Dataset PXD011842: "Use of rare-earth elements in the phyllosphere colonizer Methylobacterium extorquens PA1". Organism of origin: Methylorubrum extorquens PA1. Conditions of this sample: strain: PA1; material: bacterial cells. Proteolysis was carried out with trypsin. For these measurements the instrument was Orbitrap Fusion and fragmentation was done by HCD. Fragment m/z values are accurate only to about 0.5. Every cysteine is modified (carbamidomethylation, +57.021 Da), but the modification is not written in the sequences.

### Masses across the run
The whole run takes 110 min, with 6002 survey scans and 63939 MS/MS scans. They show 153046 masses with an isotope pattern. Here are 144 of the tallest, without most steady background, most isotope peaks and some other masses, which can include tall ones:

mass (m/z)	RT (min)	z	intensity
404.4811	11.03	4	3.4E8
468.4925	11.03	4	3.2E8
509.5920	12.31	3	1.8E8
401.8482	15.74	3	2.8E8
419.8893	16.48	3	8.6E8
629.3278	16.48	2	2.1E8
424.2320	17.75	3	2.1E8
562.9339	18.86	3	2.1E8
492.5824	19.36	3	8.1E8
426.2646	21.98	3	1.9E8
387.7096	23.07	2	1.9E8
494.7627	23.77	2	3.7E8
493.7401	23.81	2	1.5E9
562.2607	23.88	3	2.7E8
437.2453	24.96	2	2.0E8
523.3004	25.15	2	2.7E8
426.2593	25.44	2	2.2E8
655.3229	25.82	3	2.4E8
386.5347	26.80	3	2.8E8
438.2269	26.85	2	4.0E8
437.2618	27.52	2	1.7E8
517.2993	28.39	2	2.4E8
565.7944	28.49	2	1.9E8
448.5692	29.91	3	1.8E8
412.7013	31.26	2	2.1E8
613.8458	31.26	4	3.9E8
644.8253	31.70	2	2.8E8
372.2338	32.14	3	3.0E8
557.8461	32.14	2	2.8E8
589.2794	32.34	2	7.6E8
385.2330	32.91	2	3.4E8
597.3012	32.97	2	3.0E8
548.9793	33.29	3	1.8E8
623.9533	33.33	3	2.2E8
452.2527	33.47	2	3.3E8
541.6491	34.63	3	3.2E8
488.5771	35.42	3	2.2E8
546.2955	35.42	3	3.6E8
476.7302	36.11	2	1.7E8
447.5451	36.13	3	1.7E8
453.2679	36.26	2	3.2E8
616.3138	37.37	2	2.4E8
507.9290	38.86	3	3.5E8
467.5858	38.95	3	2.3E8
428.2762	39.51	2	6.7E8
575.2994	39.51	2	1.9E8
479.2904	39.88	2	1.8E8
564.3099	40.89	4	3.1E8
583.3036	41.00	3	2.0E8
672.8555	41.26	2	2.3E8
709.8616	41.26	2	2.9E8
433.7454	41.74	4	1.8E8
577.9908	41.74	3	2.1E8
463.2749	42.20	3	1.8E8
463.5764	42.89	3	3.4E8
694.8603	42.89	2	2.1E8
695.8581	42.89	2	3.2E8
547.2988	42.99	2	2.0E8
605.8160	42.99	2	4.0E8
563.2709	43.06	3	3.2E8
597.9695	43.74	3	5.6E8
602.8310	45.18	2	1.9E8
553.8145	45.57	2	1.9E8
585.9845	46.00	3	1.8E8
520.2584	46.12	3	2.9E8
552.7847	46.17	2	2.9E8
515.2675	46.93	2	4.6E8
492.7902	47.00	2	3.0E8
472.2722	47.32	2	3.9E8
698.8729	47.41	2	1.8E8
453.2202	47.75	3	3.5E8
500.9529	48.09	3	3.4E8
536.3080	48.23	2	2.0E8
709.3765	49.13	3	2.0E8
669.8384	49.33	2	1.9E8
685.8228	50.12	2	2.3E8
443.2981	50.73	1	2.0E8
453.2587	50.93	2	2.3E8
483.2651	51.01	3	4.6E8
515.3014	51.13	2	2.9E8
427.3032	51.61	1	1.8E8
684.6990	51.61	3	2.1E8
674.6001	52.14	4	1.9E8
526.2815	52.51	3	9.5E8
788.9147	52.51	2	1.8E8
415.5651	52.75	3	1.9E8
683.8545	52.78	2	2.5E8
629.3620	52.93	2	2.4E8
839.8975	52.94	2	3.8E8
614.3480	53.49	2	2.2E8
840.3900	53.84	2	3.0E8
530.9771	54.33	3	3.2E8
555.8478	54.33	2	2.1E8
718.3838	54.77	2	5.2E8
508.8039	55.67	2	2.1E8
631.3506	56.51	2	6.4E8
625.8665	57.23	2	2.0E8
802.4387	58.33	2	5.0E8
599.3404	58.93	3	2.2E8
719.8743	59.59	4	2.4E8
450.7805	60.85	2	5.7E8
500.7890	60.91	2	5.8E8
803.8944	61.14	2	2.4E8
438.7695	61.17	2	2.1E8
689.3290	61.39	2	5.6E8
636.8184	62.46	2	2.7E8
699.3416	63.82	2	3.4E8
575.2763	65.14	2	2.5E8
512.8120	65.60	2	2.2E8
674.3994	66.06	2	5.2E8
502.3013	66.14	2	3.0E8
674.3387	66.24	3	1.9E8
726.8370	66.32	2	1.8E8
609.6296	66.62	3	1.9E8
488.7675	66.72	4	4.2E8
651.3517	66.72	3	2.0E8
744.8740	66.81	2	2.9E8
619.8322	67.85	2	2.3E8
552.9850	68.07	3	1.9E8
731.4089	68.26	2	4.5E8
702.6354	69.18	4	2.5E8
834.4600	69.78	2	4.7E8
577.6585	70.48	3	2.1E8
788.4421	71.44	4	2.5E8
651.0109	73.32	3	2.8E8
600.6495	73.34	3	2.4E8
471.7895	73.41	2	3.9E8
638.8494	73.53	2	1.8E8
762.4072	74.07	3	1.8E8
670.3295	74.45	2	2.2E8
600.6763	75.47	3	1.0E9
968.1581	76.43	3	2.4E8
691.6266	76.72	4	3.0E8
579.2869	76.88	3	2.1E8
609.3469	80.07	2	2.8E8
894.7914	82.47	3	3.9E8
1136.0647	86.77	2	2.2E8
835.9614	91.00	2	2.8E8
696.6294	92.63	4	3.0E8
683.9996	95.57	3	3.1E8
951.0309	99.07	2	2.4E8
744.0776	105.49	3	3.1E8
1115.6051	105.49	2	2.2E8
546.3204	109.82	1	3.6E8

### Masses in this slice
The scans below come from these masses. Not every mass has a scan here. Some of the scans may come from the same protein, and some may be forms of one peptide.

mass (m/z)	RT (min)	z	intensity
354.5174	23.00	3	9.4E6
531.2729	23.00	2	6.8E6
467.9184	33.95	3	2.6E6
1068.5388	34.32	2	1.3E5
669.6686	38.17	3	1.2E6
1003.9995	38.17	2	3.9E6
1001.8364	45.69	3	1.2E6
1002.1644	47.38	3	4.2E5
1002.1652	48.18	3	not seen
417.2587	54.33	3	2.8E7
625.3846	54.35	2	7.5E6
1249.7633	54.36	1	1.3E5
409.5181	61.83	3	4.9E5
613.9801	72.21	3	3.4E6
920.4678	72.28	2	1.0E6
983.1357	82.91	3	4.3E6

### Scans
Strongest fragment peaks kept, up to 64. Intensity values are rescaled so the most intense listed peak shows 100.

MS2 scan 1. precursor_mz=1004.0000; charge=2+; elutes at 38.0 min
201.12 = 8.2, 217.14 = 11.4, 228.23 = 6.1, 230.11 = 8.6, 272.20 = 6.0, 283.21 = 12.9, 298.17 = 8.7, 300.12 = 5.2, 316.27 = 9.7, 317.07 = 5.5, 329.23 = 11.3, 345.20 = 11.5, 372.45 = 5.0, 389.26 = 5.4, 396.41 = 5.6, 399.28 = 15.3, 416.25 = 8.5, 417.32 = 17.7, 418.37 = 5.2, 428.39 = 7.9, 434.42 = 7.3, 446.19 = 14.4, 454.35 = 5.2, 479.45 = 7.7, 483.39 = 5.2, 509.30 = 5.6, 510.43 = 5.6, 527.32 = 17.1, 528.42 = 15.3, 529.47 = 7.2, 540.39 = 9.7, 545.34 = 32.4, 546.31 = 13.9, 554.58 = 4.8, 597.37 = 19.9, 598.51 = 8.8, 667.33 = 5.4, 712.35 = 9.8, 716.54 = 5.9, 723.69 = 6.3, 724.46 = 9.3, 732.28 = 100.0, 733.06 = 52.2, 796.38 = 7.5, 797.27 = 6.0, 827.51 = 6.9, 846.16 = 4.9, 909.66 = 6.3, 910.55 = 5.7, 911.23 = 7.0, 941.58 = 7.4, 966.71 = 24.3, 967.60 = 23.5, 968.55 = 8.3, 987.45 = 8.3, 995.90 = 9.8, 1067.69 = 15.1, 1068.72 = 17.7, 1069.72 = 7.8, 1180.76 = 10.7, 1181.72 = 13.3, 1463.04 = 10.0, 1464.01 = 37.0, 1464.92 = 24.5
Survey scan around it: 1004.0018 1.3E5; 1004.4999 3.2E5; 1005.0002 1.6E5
Marked peaks: y2 at 272.20, y3 at 329.23, y5 at 540.39, y6 at 597.37, y9 at 909.66, y10 at 966.71, y11 at 1067.69, y12 at 1180.76, y15 at 1463.04, y15²⁺ at 732.28, b2 at 201.12, b3 at 316.27, b4 at 417.32, b5 at 545.34, b8 at 827.51, b3-H2O at 298.17, b4-H2O at 399.28, b5-H2O at 527.32, a4 at 389.26, b4 iso1 at 418.37, b5 iso1 at 546.31, y6 iso1 at 598.51
Hits:
1. VTDTQPGQLTGPTNGPNGPR [99%]
Source protein: DUF2147 domain-containing protein (KEC54_18765, A0AAX3WAI9, Methylorubrum extorquens)

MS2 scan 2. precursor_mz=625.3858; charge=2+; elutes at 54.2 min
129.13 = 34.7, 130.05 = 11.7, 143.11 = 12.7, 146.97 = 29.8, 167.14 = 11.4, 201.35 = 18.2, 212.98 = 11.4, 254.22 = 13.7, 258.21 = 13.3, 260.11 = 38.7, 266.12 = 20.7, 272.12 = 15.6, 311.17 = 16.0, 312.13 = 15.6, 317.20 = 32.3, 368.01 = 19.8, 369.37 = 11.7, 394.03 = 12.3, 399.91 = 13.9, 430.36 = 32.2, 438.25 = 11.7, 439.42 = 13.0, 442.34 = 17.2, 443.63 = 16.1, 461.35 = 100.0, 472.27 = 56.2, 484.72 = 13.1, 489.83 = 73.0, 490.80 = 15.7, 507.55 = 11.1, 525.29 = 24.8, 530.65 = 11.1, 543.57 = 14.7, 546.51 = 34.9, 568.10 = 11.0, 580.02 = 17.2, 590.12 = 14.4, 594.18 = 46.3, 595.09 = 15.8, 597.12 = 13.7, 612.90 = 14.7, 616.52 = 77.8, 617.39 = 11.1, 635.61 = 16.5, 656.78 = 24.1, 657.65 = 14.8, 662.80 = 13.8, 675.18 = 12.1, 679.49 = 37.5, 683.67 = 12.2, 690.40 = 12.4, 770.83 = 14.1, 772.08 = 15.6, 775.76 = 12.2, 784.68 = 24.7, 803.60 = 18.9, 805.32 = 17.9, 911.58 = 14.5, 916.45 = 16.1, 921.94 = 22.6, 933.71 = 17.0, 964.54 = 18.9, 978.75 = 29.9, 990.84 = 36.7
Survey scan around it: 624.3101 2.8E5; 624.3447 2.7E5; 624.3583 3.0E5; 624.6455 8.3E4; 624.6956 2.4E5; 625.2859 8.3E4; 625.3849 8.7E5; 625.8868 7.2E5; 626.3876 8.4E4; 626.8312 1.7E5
Marked peaks: y2 at 260.11, y3 at 317.20, y4 at 430.36, y5 at 543.57, y7 at 784.68, y8²⁺ at 461.35, y9 at 978.75, y9²⁺ at 489.83, y10²⁺ at 546.51, y11²⁺ at 590.12, b3 at 272.12, b6 at 594.18, b9 at 933.71, b10 at 990.84, y1-H2O at 129.13, b3-H2O at 254.22, b4-H2O at 311.17, b7-NH3 at 690.40, b8-NH3 at 803.60, a5 at 438.25, precursor-H2O²⁺ at 616.52, b6 iso1 at 595.09
Hits:
1. ASLGHQLILGLK [99%]
Source protein: DUF2147 domain-containing protein (KEC54_18765, A0AAX3WAI9, Methylorubrum extorquens)

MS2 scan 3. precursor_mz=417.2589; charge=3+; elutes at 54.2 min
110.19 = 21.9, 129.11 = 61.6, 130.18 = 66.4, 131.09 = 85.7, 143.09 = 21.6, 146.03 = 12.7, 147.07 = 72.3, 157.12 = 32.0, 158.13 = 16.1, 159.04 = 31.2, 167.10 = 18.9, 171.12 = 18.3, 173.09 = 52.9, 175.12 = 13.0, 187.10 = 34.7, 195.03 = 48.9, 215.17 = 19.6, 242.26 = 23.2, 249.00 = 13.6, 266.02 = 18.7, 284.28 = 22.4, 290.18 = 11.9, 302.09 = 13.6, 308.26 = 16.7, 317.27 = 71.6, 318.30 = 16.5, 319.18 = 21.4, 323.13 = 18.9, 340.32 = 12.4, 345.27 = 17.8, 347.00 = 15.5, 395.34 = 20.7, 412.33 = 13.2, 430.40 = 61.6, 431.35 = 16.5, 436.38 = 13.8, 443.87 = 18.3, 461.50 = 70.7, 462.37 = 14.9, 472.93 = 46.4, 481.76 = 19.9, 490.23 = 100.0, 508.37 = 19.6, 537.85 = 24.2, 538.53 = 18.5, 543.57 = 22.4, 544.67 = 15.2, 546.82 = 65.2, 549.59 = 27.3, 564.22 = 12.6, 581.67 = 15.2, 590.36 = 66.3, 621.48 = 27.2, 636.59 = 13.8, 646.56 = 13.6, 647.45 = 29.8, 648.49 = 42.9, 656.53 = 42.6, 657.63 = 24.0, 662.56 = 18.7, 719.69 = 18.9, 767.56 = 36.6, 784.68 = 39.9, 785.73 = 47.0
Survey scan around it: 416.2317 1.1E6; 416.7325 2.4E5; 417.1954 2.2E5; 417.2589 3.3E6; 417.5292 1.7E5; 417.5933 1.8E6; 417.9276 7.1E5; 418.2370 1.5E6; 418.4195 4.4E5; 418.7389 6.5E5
The same neutral mass as scan 2, at another charge and at about the same time. The peaks in common include scan 2's y3, y4, y7, y8²⁺, y9²⁺, y10²⁺ and y11²⁺.
Marked peaks: y1 at 147.07, y3 at 317.27, y4 at 430.40, y6 at 656.53, y7 at 784.68, y8²⁺ at 461.50, y9²⁺ at 490.23, y10²⁺ at 546.82, y11²⁺ at 590.36, b2 at 159.04, y1-H2O at 129.11, y2-H2O at 242.26, y4-H2O at 412.33, a2 at 131.09, y5 or b11-H2O²⁺ at 543.57, immonium H at 110.19, y4 iso1 at 431.35, y6 iso1 at 657.63
Hits:
1. ASLGHQLILGLK [99%]
Source protein: DUF2147 domain-containing protein (KEC54_18765, A0AAX3WAI9, Methylorubrum extorquens)

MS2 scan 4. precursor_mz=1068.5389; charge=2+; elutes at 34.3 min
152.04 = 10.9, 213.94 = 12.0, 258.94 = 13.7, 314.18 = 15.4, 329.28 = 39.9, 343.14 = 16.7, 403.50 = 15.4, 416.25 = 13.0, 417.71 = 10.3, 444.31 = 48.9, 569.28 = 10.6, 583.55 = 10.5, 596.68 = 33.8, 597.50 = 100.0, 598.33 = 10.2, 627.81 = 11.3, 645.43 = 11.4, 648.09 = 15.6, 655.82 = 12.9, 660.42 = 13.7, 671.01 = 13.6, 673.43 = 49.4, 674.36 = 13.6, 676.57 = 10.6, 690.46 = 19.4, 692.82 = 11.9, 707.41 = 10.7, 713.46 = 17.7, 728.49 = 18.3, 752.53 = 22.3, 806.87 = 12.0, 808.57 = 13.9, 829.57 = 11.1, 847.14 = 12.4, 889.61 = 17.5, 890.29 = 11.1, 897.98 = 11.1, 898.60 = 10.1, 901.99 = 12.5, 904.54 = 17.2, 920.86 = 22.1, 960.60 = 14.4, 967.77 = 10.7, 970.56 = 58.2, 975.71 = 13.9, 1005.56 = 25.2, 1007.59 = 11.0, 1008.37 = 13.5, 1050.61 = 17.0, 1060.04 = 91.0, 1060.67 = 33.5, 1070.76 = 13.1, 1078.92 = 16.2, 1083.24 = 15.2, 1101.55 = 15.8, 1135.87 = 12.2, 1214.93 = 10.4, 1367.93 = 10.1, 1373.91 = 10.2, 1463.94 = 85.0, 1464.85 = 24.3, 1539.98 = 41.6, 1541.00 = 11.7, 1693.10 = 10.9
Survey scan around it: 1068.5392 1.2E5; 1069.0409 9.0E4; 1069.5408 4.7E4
Marked peaks: y6 at 597.50, y15 at 1463.94, y17²⁺ at 847.14, b4 at 444.31, b6 at 673.43, b15 at 1539.98, b7-H2O at 752.53, a4 at 416.25, a6 at 645.43, y3 or b3 at 329.28, y18²⁺ or b18²⁺ at 904.54, b10-H2O or y11-H2O at 1050.61, y6 iso1 at 598.33, b6 iso1 at 674.36, y15 iso1 at 1464.85, b15 iso1 at 1541.00
Hits:
1. KVTDTQPGQLTGPTN(deam)GPNGPR [20%]
2. KVTDTQPGQLTGPTNGPN(deam)GPR [10%]
3. another sequence or form [70%]
Same sequence; the site is what is uncertain.
Source protein: DUF2147 domain-containing protein (KEC54_18765, A0AAX3WAI9, Methylorubrum extorquens), if the peptide is right

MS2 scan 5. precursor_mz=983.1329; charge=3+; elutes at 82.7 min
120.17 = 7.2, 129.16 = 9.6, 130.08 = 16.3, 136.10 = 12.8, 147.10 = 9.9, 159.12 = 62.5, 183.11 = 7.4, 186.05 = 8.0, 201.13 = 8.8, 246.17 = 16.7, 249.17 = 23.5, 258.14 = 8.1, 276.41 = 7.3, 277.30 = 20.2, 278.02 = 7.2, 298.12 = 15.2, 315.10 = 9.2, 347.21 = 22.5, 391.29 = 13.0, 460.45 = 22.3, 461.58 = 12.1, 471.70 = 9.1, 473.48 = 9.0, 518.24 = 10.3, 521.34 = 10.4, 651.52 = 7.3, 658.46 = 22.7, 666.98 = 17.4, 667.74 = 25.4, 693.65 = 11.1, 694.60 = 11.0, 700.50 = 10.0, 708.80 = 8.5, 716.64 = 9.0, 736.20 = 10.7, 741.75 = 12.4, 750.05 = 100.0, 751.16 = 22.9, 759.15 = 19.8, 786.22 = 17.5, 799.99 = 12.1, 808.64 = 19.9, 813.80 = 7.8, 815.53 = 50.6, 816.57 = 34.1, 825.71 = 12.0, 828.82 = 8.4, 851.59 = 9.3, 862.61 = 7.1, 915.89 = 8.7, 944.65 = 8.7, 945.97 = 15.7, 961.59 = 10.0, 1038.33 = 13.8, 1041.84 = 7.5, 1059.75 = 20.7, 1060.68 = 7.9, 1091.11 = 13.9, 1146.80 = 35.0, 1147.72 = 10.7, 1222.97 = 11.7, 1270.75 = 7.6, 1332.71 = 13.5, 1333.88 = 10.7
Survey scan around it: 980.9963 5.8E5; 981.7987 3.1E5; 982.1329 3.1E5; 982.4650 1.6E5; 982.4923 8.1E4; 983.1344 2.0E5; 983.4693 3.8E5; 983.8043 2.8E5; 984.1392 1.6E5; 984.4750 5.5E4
Marked peaks: y1 at 147.10, y2 at 246.17, y3 at 347.21, y4 at 460.45, y7 at 815.53, y8 at 944.65, y9 at 1059.75, y10 at 1146.80, y11 at 1332.71, y11²⁺ at 666.98, y12²⁺ at 716.64, b2 at 277.30, b3 at 391.29, b12²⁺ at 708.80, b13²⁺ at 759.15, b14²⁺ at 808.64, y1-H2O at 129.16, y6-H2O at 700.50, b13-H2O²⁺ at 750.05, a2 at 249.17, immonium F at 120.17, immonium Y at 136.10, immonium W at 159.12, y9 iso1 at 1060.68, y10 iso1 at 1147.72, y11 iso1 at 1333.88
Hits:
1. IYNAEDGKFYDVTVWSDEPEELTVK [99%]
Source protein: DUF2147 domain-containing protein (KEC54_18765, A0AAX3WAI9, Methylorubrum extorquens)

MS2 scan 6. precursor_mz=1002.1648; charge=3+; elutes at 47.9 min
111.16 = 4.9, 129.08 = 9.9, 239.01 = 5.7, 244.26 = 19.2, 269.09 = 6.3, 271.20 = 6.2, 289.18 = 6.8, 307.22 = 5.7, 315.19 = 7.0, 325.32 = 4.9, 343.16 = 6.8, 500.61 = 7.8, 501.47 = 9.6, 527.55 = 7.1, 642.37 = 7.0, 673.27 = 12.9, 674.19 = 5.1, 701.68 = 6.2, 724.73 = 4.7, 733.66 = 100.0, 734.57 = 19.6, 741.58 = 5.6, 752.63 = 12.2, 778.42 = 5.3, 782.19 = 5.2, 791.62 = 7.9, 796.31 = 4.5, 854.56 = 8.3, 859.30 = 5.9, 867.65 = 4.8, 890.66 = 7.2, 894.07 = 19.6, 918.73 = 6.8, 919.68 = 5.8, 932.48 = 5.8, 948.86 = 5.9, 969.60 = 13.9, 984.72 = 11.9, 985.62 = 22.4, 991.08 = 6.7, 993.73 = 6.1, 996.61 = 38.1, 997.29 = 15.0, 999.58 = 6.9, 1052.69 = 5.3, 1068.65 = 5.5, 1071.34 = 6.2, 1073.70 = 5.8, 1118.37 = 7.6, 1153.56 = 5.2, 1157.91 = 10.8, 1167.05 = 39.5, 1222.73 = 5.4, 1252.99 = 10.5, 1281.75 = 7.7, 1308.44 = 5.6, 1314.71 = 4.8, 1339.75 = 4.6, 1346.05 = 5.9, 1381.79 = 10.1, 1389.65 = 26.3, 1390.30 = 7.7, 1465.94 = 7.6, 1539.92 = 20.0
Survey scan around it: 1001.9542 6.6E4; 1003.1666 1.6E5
Marked peaks: y2 at 244.26, y3 at 315.19, y4 at 501.47, y6 at 701.68, y14 at 1465.94, y14²⁺ at 733.66, y18²⁺ at 918.73, y22²⁺ at 1118.37, y23²⁺ at 1167.05, y23³⁺ at 778.42, y25³⁺ at 854.56, y27²⁺ at 1389.65, b6 at 673.27, b10 at 1068.65, b15 at 1539.92, b25²⁺ at 1252.99, b26²⁺ at 1346.05, y1-H2O at 129.08, y15-H2O²⁺ at 782.19, y23-H2O²⁺ at 1157.91, b7-H2O at 752.63, precursor-H2O³⁺ at 996.61, b6 iso1 at 674.19
Hits:
1. KVTDTQPGQLTGPTN(deam)GPNGPRADAEWAPK [85%]
2. another sequence or form [15%]
Source protein: DUF2147 domain-containing protein (KEC54_18765, A0AAX3WAI9, Methylorubrum extorquens)

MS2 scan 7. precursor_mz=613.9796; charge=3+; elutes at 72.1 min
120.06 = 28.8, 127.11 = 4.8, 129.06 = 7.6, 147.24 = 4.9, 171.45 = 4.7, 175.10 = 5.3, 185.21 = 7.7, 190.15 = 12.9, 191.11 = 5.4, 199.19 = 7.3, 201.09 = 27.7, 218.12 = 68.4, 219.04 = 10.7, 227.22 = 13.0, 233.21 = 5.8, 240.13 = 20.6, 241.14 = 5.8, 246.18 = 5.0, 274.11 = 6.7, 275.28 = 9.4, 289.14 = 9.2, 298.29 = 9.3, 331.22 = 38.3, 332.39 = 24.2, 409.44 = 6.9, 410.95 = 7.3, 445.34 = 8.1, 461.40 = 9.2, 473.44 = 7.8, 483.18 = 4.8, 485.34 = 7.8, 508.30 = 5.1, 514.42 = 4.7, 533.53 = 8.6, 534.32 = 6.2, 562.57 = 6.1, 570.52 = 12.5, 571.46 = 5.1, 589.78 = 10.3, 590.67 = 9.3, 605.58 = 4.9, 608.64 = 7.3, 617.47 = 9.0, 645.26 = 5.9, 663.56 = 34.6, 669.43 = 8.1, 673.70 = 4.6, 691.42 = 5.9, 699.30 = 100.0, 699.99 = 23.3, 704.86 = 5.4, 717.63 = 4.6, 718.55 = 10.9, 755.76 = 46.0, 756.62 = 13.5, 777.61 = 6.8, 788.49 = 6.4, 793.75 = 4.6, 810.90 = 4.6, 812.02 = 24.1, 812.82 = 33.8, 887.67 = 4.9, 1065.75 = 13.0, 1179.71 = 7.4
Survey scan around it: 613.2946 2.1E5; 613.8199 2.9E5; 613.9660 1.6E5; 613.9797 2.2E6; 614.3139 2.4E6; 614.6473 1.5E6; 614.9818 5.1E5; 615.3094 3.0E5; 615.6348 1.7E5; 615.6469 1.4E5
Marked peaks: y1 at 147.24, y2 at 275.28, y3 at 461.40, y6 at 777.61, y8²⁺ at 533.53, y9²⁺ at 589.78, y10²⁺ at 663.56, y11²⁺ at 699.30, y12²⁺ at 755.76, y13²⁺ at 812.02, b2 at 218.12, b3 at 331.22, b2-NH3 at 201.09, a2 at 190.15, immonium F at 120.06
Hits:
1. GCLIAFLCQSQTWKK [99%]
Source protein: DUF2147 domain-containing protein (KEC54_18765, A0AAX3WAI9, Methylorubrum extorquens)

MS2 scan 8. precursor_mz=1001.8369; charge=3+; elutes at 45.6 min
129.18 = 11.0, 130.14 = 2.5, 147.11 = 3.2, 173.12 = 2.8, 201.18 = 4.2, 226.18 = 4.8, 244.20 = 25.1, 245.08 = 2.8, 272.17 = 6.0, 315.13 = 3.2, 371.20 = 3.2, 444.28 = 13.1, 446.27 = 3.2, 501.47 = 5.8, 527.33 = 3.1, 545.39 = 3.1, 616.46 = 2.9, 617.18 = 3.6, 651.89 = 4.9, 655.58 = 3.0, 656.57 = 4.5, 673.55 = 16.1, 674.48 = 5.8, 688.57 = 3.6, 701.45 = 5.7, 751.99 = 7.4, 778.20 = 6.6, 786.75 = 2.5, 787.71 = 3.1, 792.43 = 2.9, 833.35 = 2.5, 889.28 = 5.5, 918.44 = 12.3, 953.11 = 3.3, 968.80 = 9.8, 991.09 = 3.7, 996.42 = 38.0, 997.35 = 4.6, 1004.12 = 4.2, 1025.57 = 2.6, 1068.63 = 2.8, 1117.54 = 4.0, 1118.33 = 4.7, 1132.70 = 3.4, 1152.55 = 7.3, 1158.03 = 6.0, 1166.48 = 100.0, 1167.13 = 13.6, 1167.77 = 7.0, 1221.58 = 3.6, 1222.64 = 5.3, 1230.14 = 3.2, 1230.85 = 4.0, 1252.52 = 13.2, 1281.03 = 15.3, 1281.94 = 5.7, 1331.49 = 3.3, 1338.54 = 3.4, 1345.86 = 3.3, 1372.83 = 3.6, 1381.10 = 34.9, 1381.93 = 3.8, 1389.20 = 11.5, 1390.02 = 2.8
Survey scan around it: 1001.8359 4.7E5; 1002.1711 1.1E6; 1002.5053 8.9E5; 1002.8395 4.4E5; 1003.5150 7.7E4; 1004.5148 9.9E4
Compared with scan 6, the neutral mass is about 0.98 Da lighter. Recurring here: scan 6's b6, b10, b25²⁺, y2, y4, y6 and y18²⁺.
Marked peaks: y1 at 147.11, y2 at 244.20, y4 at 501.47, y6 at 701.45, y18²⁺ at 918.44, y19²⁺ at 968.80, y22²⁺ at 1117.54, y23²⁺ at 1166.48, y24²⁺ at 1230.14, y25²⁺ at 1281.03, b4 at 444.28, b5 at 545.39, b6 at 673.55, b10 at 1068.63, b25²⁺ at 1252.52, b27²⁺ at 1381.10, y1-H2O at 129.18, b6 iso1 at 674.48
Hits:
1. KVTDTQPGQLTGPTNGPNGPRADAEWAPK [99%]
Source protein: DUF2147 domain-containing protein (KEC54_18765, A0AAX3WAI9, Methylorubrum extorquens)

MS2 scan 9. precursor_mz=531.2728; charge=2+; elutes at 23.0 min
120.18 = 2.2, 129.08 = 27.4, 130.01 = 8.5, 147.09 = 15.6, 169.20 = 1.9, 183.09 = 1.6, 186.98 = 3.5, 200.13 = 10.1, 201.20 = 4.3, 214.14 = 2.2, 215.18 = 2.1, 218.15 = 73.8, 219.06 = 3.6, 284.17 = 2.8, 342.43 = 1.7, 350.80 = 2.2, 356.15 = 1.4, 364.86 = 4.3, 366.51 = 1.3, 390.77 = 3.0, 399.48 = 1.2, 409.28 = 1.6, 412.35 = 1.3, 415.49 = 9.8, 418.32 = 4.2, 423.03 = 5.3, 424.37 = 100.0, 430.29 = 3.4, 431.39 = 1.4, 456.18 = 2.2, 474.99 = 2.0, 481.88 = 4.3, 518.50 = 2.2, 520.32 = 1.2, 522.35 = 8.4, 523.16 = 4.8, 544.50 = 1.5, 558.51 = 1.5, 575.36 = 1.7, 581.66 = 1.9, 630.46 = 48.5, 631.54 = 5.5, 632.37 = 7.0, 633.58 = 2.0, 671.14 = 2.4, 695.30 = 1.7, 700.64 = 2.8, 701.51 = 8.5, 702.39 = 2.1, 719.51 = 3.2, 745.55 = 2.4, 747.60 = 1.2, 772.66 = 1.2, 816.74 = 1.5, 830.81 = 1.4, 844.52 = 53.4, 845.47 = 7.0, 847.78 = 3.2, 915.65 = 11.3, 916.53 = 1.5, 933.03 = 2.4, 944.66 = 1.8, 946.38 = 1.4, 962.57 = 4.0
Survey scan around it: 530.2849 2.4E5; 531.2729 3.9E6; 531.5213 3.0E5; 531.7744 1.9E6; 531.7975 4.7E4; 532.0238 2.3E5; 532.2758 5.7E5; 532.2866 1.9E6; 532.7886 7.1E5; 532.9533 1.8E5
Marked peaks: y1 at 147.09, y2 at 218.15, y4 at 430.29, y6²⁺ at 350.80, y7²⁺ at 424.37, y8 at 962.57, y8²⁺ at 481.88, b2 at 215.18, b5 at 632.37, b7 at 844.52, b8 at 915.65, y1-H2O at 129.08, y2-H2O at 200.13, y7-H2O²⁺ at 415.49, a6 at 701.51, precursor-H2O²⁺ at 522.35, immonium F at 120.18, y4 iso1 at 431.39, b7 iso1 at 845.47, b8 iso1 at 916.53
Hits:
1. VDFRNPDAK [99%]
Source protein: DUF2147 domain-containing protein (KEC54_18765, A0AAX3WAI9, Methylorubrum extorquens)

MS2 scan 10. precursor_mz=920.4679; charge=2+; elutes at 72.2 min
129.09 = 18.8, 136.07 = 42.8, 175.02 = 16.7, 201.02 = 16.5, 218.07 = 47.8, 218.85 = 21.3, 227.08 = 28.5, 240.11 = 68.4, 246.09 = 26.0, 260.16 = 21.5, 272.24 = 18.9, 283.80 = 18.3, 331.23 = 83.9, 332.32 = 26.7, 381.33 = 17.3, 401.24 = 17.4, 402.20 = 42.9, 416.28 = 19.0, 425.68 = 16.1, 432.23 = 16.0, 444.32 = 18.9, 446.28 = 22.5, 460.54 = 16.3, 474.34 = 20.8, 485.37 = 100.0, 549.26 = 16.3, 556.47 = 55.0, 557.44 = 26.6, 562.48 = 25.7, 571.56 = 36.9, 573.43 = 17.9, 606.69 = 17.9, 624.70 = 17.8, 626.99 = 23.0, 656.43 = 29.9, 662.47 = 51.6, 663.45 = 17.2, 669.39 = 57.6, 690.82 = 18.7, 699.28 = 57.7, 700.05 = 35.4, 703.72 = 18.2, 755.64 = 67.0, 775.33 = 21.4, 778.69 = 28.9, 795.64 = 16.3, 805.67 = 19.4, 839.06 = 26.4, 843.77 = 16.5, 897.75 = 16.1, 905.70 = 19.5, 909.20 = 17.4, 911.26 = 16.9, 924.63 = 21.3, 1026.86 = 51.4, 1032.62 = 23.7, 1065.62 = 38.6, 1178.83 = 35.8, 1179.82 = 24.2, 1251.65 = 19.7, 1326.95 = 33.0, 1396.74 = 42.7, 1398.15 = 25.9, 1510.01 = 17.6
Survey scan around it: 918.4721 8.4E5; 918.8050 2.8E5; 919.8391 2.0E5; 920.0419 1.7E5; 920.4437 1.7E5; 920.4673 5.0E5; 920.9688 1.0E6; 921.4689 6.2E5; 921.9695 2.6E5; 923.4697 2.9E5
The same neutral mass as scan 7, in a different charge state and at about the same time. Shared peaks include scan 7's b2, b3, y11²⁺ and y12²⁺.
Marked peaks: y4 at 562.48, y7 at 905.70, y8 at 1065.62, y9 at 1178.83, y11 at 1396.74, y11²⁺ at 699.28, y12 at 1510.01, y12²⁺ at 755.64, b2 at 218.07, b3 at 331.23, b4 at 444.32, b6 at 662.47, b7 at 775.33, a4 at 416.28, b6 iso1 at 663.45, y9 iso1 at 1179.82
Hits:
1. GCLIAFLCQSQTWKK [99%]
Source protein: DUF2147 domain-containing protein (KEC54_18765, A0AAX3WAI9, Methylorubrum extorquens)

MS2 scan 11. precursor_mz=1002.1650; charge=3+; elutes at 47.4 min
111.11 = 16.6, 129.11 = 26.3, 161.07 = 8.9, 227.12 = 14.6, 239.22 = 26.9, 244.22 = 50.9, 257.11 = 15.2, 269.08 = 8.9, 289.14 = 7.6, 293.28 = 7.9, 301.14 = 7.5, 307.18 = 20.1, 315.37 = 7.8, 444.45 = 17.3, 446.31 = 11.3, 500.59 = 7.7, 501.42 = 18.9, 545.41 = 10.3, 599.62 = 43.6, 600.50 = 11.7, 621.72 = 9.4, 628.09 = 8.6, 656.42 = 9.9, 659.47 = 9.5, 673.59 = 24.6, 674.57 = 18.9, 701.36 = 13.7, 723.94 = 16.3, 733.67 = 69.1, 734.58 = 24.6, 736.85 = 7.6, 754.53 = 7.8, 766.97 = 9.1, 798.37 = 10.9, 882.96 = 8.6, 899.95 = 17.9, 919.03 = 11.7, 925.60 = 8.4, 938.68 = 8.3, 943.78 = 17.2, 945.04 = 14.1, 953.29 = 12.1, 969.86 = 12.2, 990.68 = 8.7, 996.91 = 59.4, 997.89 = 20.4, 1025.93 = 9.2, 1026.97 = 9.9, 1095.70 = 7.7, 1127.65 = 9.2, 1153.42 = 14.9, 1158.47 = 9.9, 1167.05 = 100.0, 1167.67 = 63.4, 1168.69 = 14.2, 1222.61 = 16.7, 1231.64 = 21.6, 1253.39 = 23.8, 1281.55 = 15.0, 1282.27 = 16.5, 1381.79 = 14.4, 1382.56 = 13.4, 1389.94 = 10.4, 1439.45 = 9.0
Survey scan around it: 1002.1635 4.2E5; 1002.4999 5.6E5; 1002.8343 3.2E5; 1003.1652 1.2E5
Marked peaks: y2 at 244.22, y3 at 315.37, y4 at 501.42, y6 at 701.36, y11²⁺ at 599.62, y14²⁺ at 733.67, y20²⁺ at 1025.93, y23²⁺ at 1167.05, y25²⁺ at 1281.55, b4 at 444.45, b5 at 545.41, b6 at 673.59, b9-NH3 at 938.68, a3 at 301.14, b6-NH3 or y12²⁺ at 656.42
Hits:
1. KVTDTQPGQLTGPTN(deam)GPNGPRADAEWAPK [45%]
2. KVTDTQPGQLTGPTNGPN(deam)GPRADAEWAPK [45%]
Same sequence; the site is what is uncertain.
Source protein: DUF2147 domain-containing protein (KEC54_18765, A0AAX3WAI9, Methylorubrum extorquens)

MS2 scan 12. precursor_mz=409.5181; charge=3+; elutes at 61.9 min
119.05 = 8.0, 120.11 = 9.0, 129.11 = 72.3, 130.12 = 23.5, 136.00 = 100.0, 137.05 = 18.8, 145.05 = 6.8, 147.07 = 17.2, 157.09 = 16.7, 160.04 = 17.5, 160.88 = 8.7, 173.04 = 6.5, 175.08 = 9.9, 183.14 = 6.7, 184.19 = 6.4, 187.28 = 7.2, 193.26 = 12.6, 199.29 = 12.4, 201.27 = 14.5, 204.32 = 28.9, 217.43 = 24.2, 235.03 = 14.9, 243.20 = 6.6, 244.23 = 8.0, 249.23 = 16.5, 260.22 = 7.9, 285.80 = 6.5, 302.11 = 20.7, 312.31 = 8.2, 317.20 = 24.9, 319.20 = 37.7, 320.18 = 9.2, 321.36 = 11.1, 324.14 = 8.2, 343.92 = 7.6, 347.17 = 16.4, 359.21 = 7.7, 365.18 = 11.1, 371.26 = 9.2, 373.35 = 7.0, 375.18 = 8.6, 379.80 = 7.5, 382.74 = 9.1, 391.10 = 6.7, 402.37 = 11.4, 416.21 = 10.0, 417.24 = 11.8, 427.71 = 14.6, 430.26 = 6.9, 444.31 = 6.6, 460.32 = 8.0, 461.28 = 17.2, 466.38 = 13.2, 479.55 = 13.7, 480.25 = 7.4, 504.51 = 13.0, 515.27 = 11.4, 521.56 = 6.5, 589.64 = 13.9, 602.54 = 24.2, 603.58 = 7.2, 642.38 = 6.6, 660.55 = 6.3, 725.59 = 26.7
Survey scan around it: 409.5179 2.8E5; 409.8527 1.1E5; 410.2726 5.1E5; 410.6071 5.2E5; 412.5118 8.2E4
Marked peaks: no ion series assigned
Hits: none found

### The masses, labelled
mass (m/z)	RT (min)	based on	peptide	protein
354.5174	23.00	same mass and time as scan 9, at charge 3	VDFRNPDAK	DUF2147 domain-containing protein (A0AAX3WAI9)
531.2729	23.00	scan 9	VDFRNPDAK	DUF2147 domain-containing protein (A0AAX3WAI9)
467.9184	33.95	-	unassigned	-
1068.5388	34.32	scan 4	KVTDTQPGQLTGPTN(deam)GPNGPR (only a guess)	DUF2147 domain-containing protein (A0AAX3WAI9), if the peptide is right
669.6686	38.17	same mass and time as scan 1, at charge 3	VTDTQPGQLTGPTNGPNGPR	DUF2147 domain-containing protein (A0AAX3WAI9)
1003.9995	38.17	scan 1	VTDTQPGQLTGPTNGPNGPR	DUF2147 domain-containing protein (A0AAX3WAI9)
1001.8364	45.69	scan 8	KVTDTQPGQLTGPTNGPNGPRADAEWAPK	DUF2147 domain-containing protein (A0AAX3WAI9)
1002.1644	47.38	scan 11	KVTDTQPGQLTGPTN(deam)GPNGPRADAEWAPK (site uncertain)	DUF2147 domain-containing protein (A0AAX3WAI9)
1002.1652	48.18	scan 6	KVTDTQPGQLTGPTN(deam)GPNGPRADAEWAPK	DUF2147 domain-containing protein (A0AAX3WAI9)
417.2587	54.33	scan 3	ASLGHQLILGLK	DUF2147 domain-containing protein (A0AAX3WAI9)
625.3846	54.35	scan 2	ASLGHQLILGLK	DUF2147 domain-containing protein (A0AAX3WAI9)
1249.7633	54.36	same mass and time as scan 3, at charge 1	ASLGHQLILGLK	DUF2147 domain-containing protein (A0AAX3WAI9)
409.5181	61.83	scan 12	unassigned	-
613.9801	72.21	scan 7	GCLIAFLCQSQTWKK	DUF2147 domain-containing protein (A0AAX3WAI9)
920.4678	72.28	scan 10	GCLIAFLCQSQTWKK	DUF2147 domain-containing protein (A0AAX3WAI9)
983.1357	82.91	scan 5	IYNAEDGKFYDVTVWSDEPEELTVK	DUF2147 domain-containing protein (A0AAX3WAI9)

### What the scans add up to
- Scans 1, 2, 3, 5, 6, 7, 8, 9, 10 and 11: 6 peptides of DUF2147 domain-containing protein (KEC54_18765, A0AAX3WAI9, Methylorubrum extorquens). These scans cover residues 89-97, 102-113 and 124-191 of its 229 residues. Scan 4 may belong here too.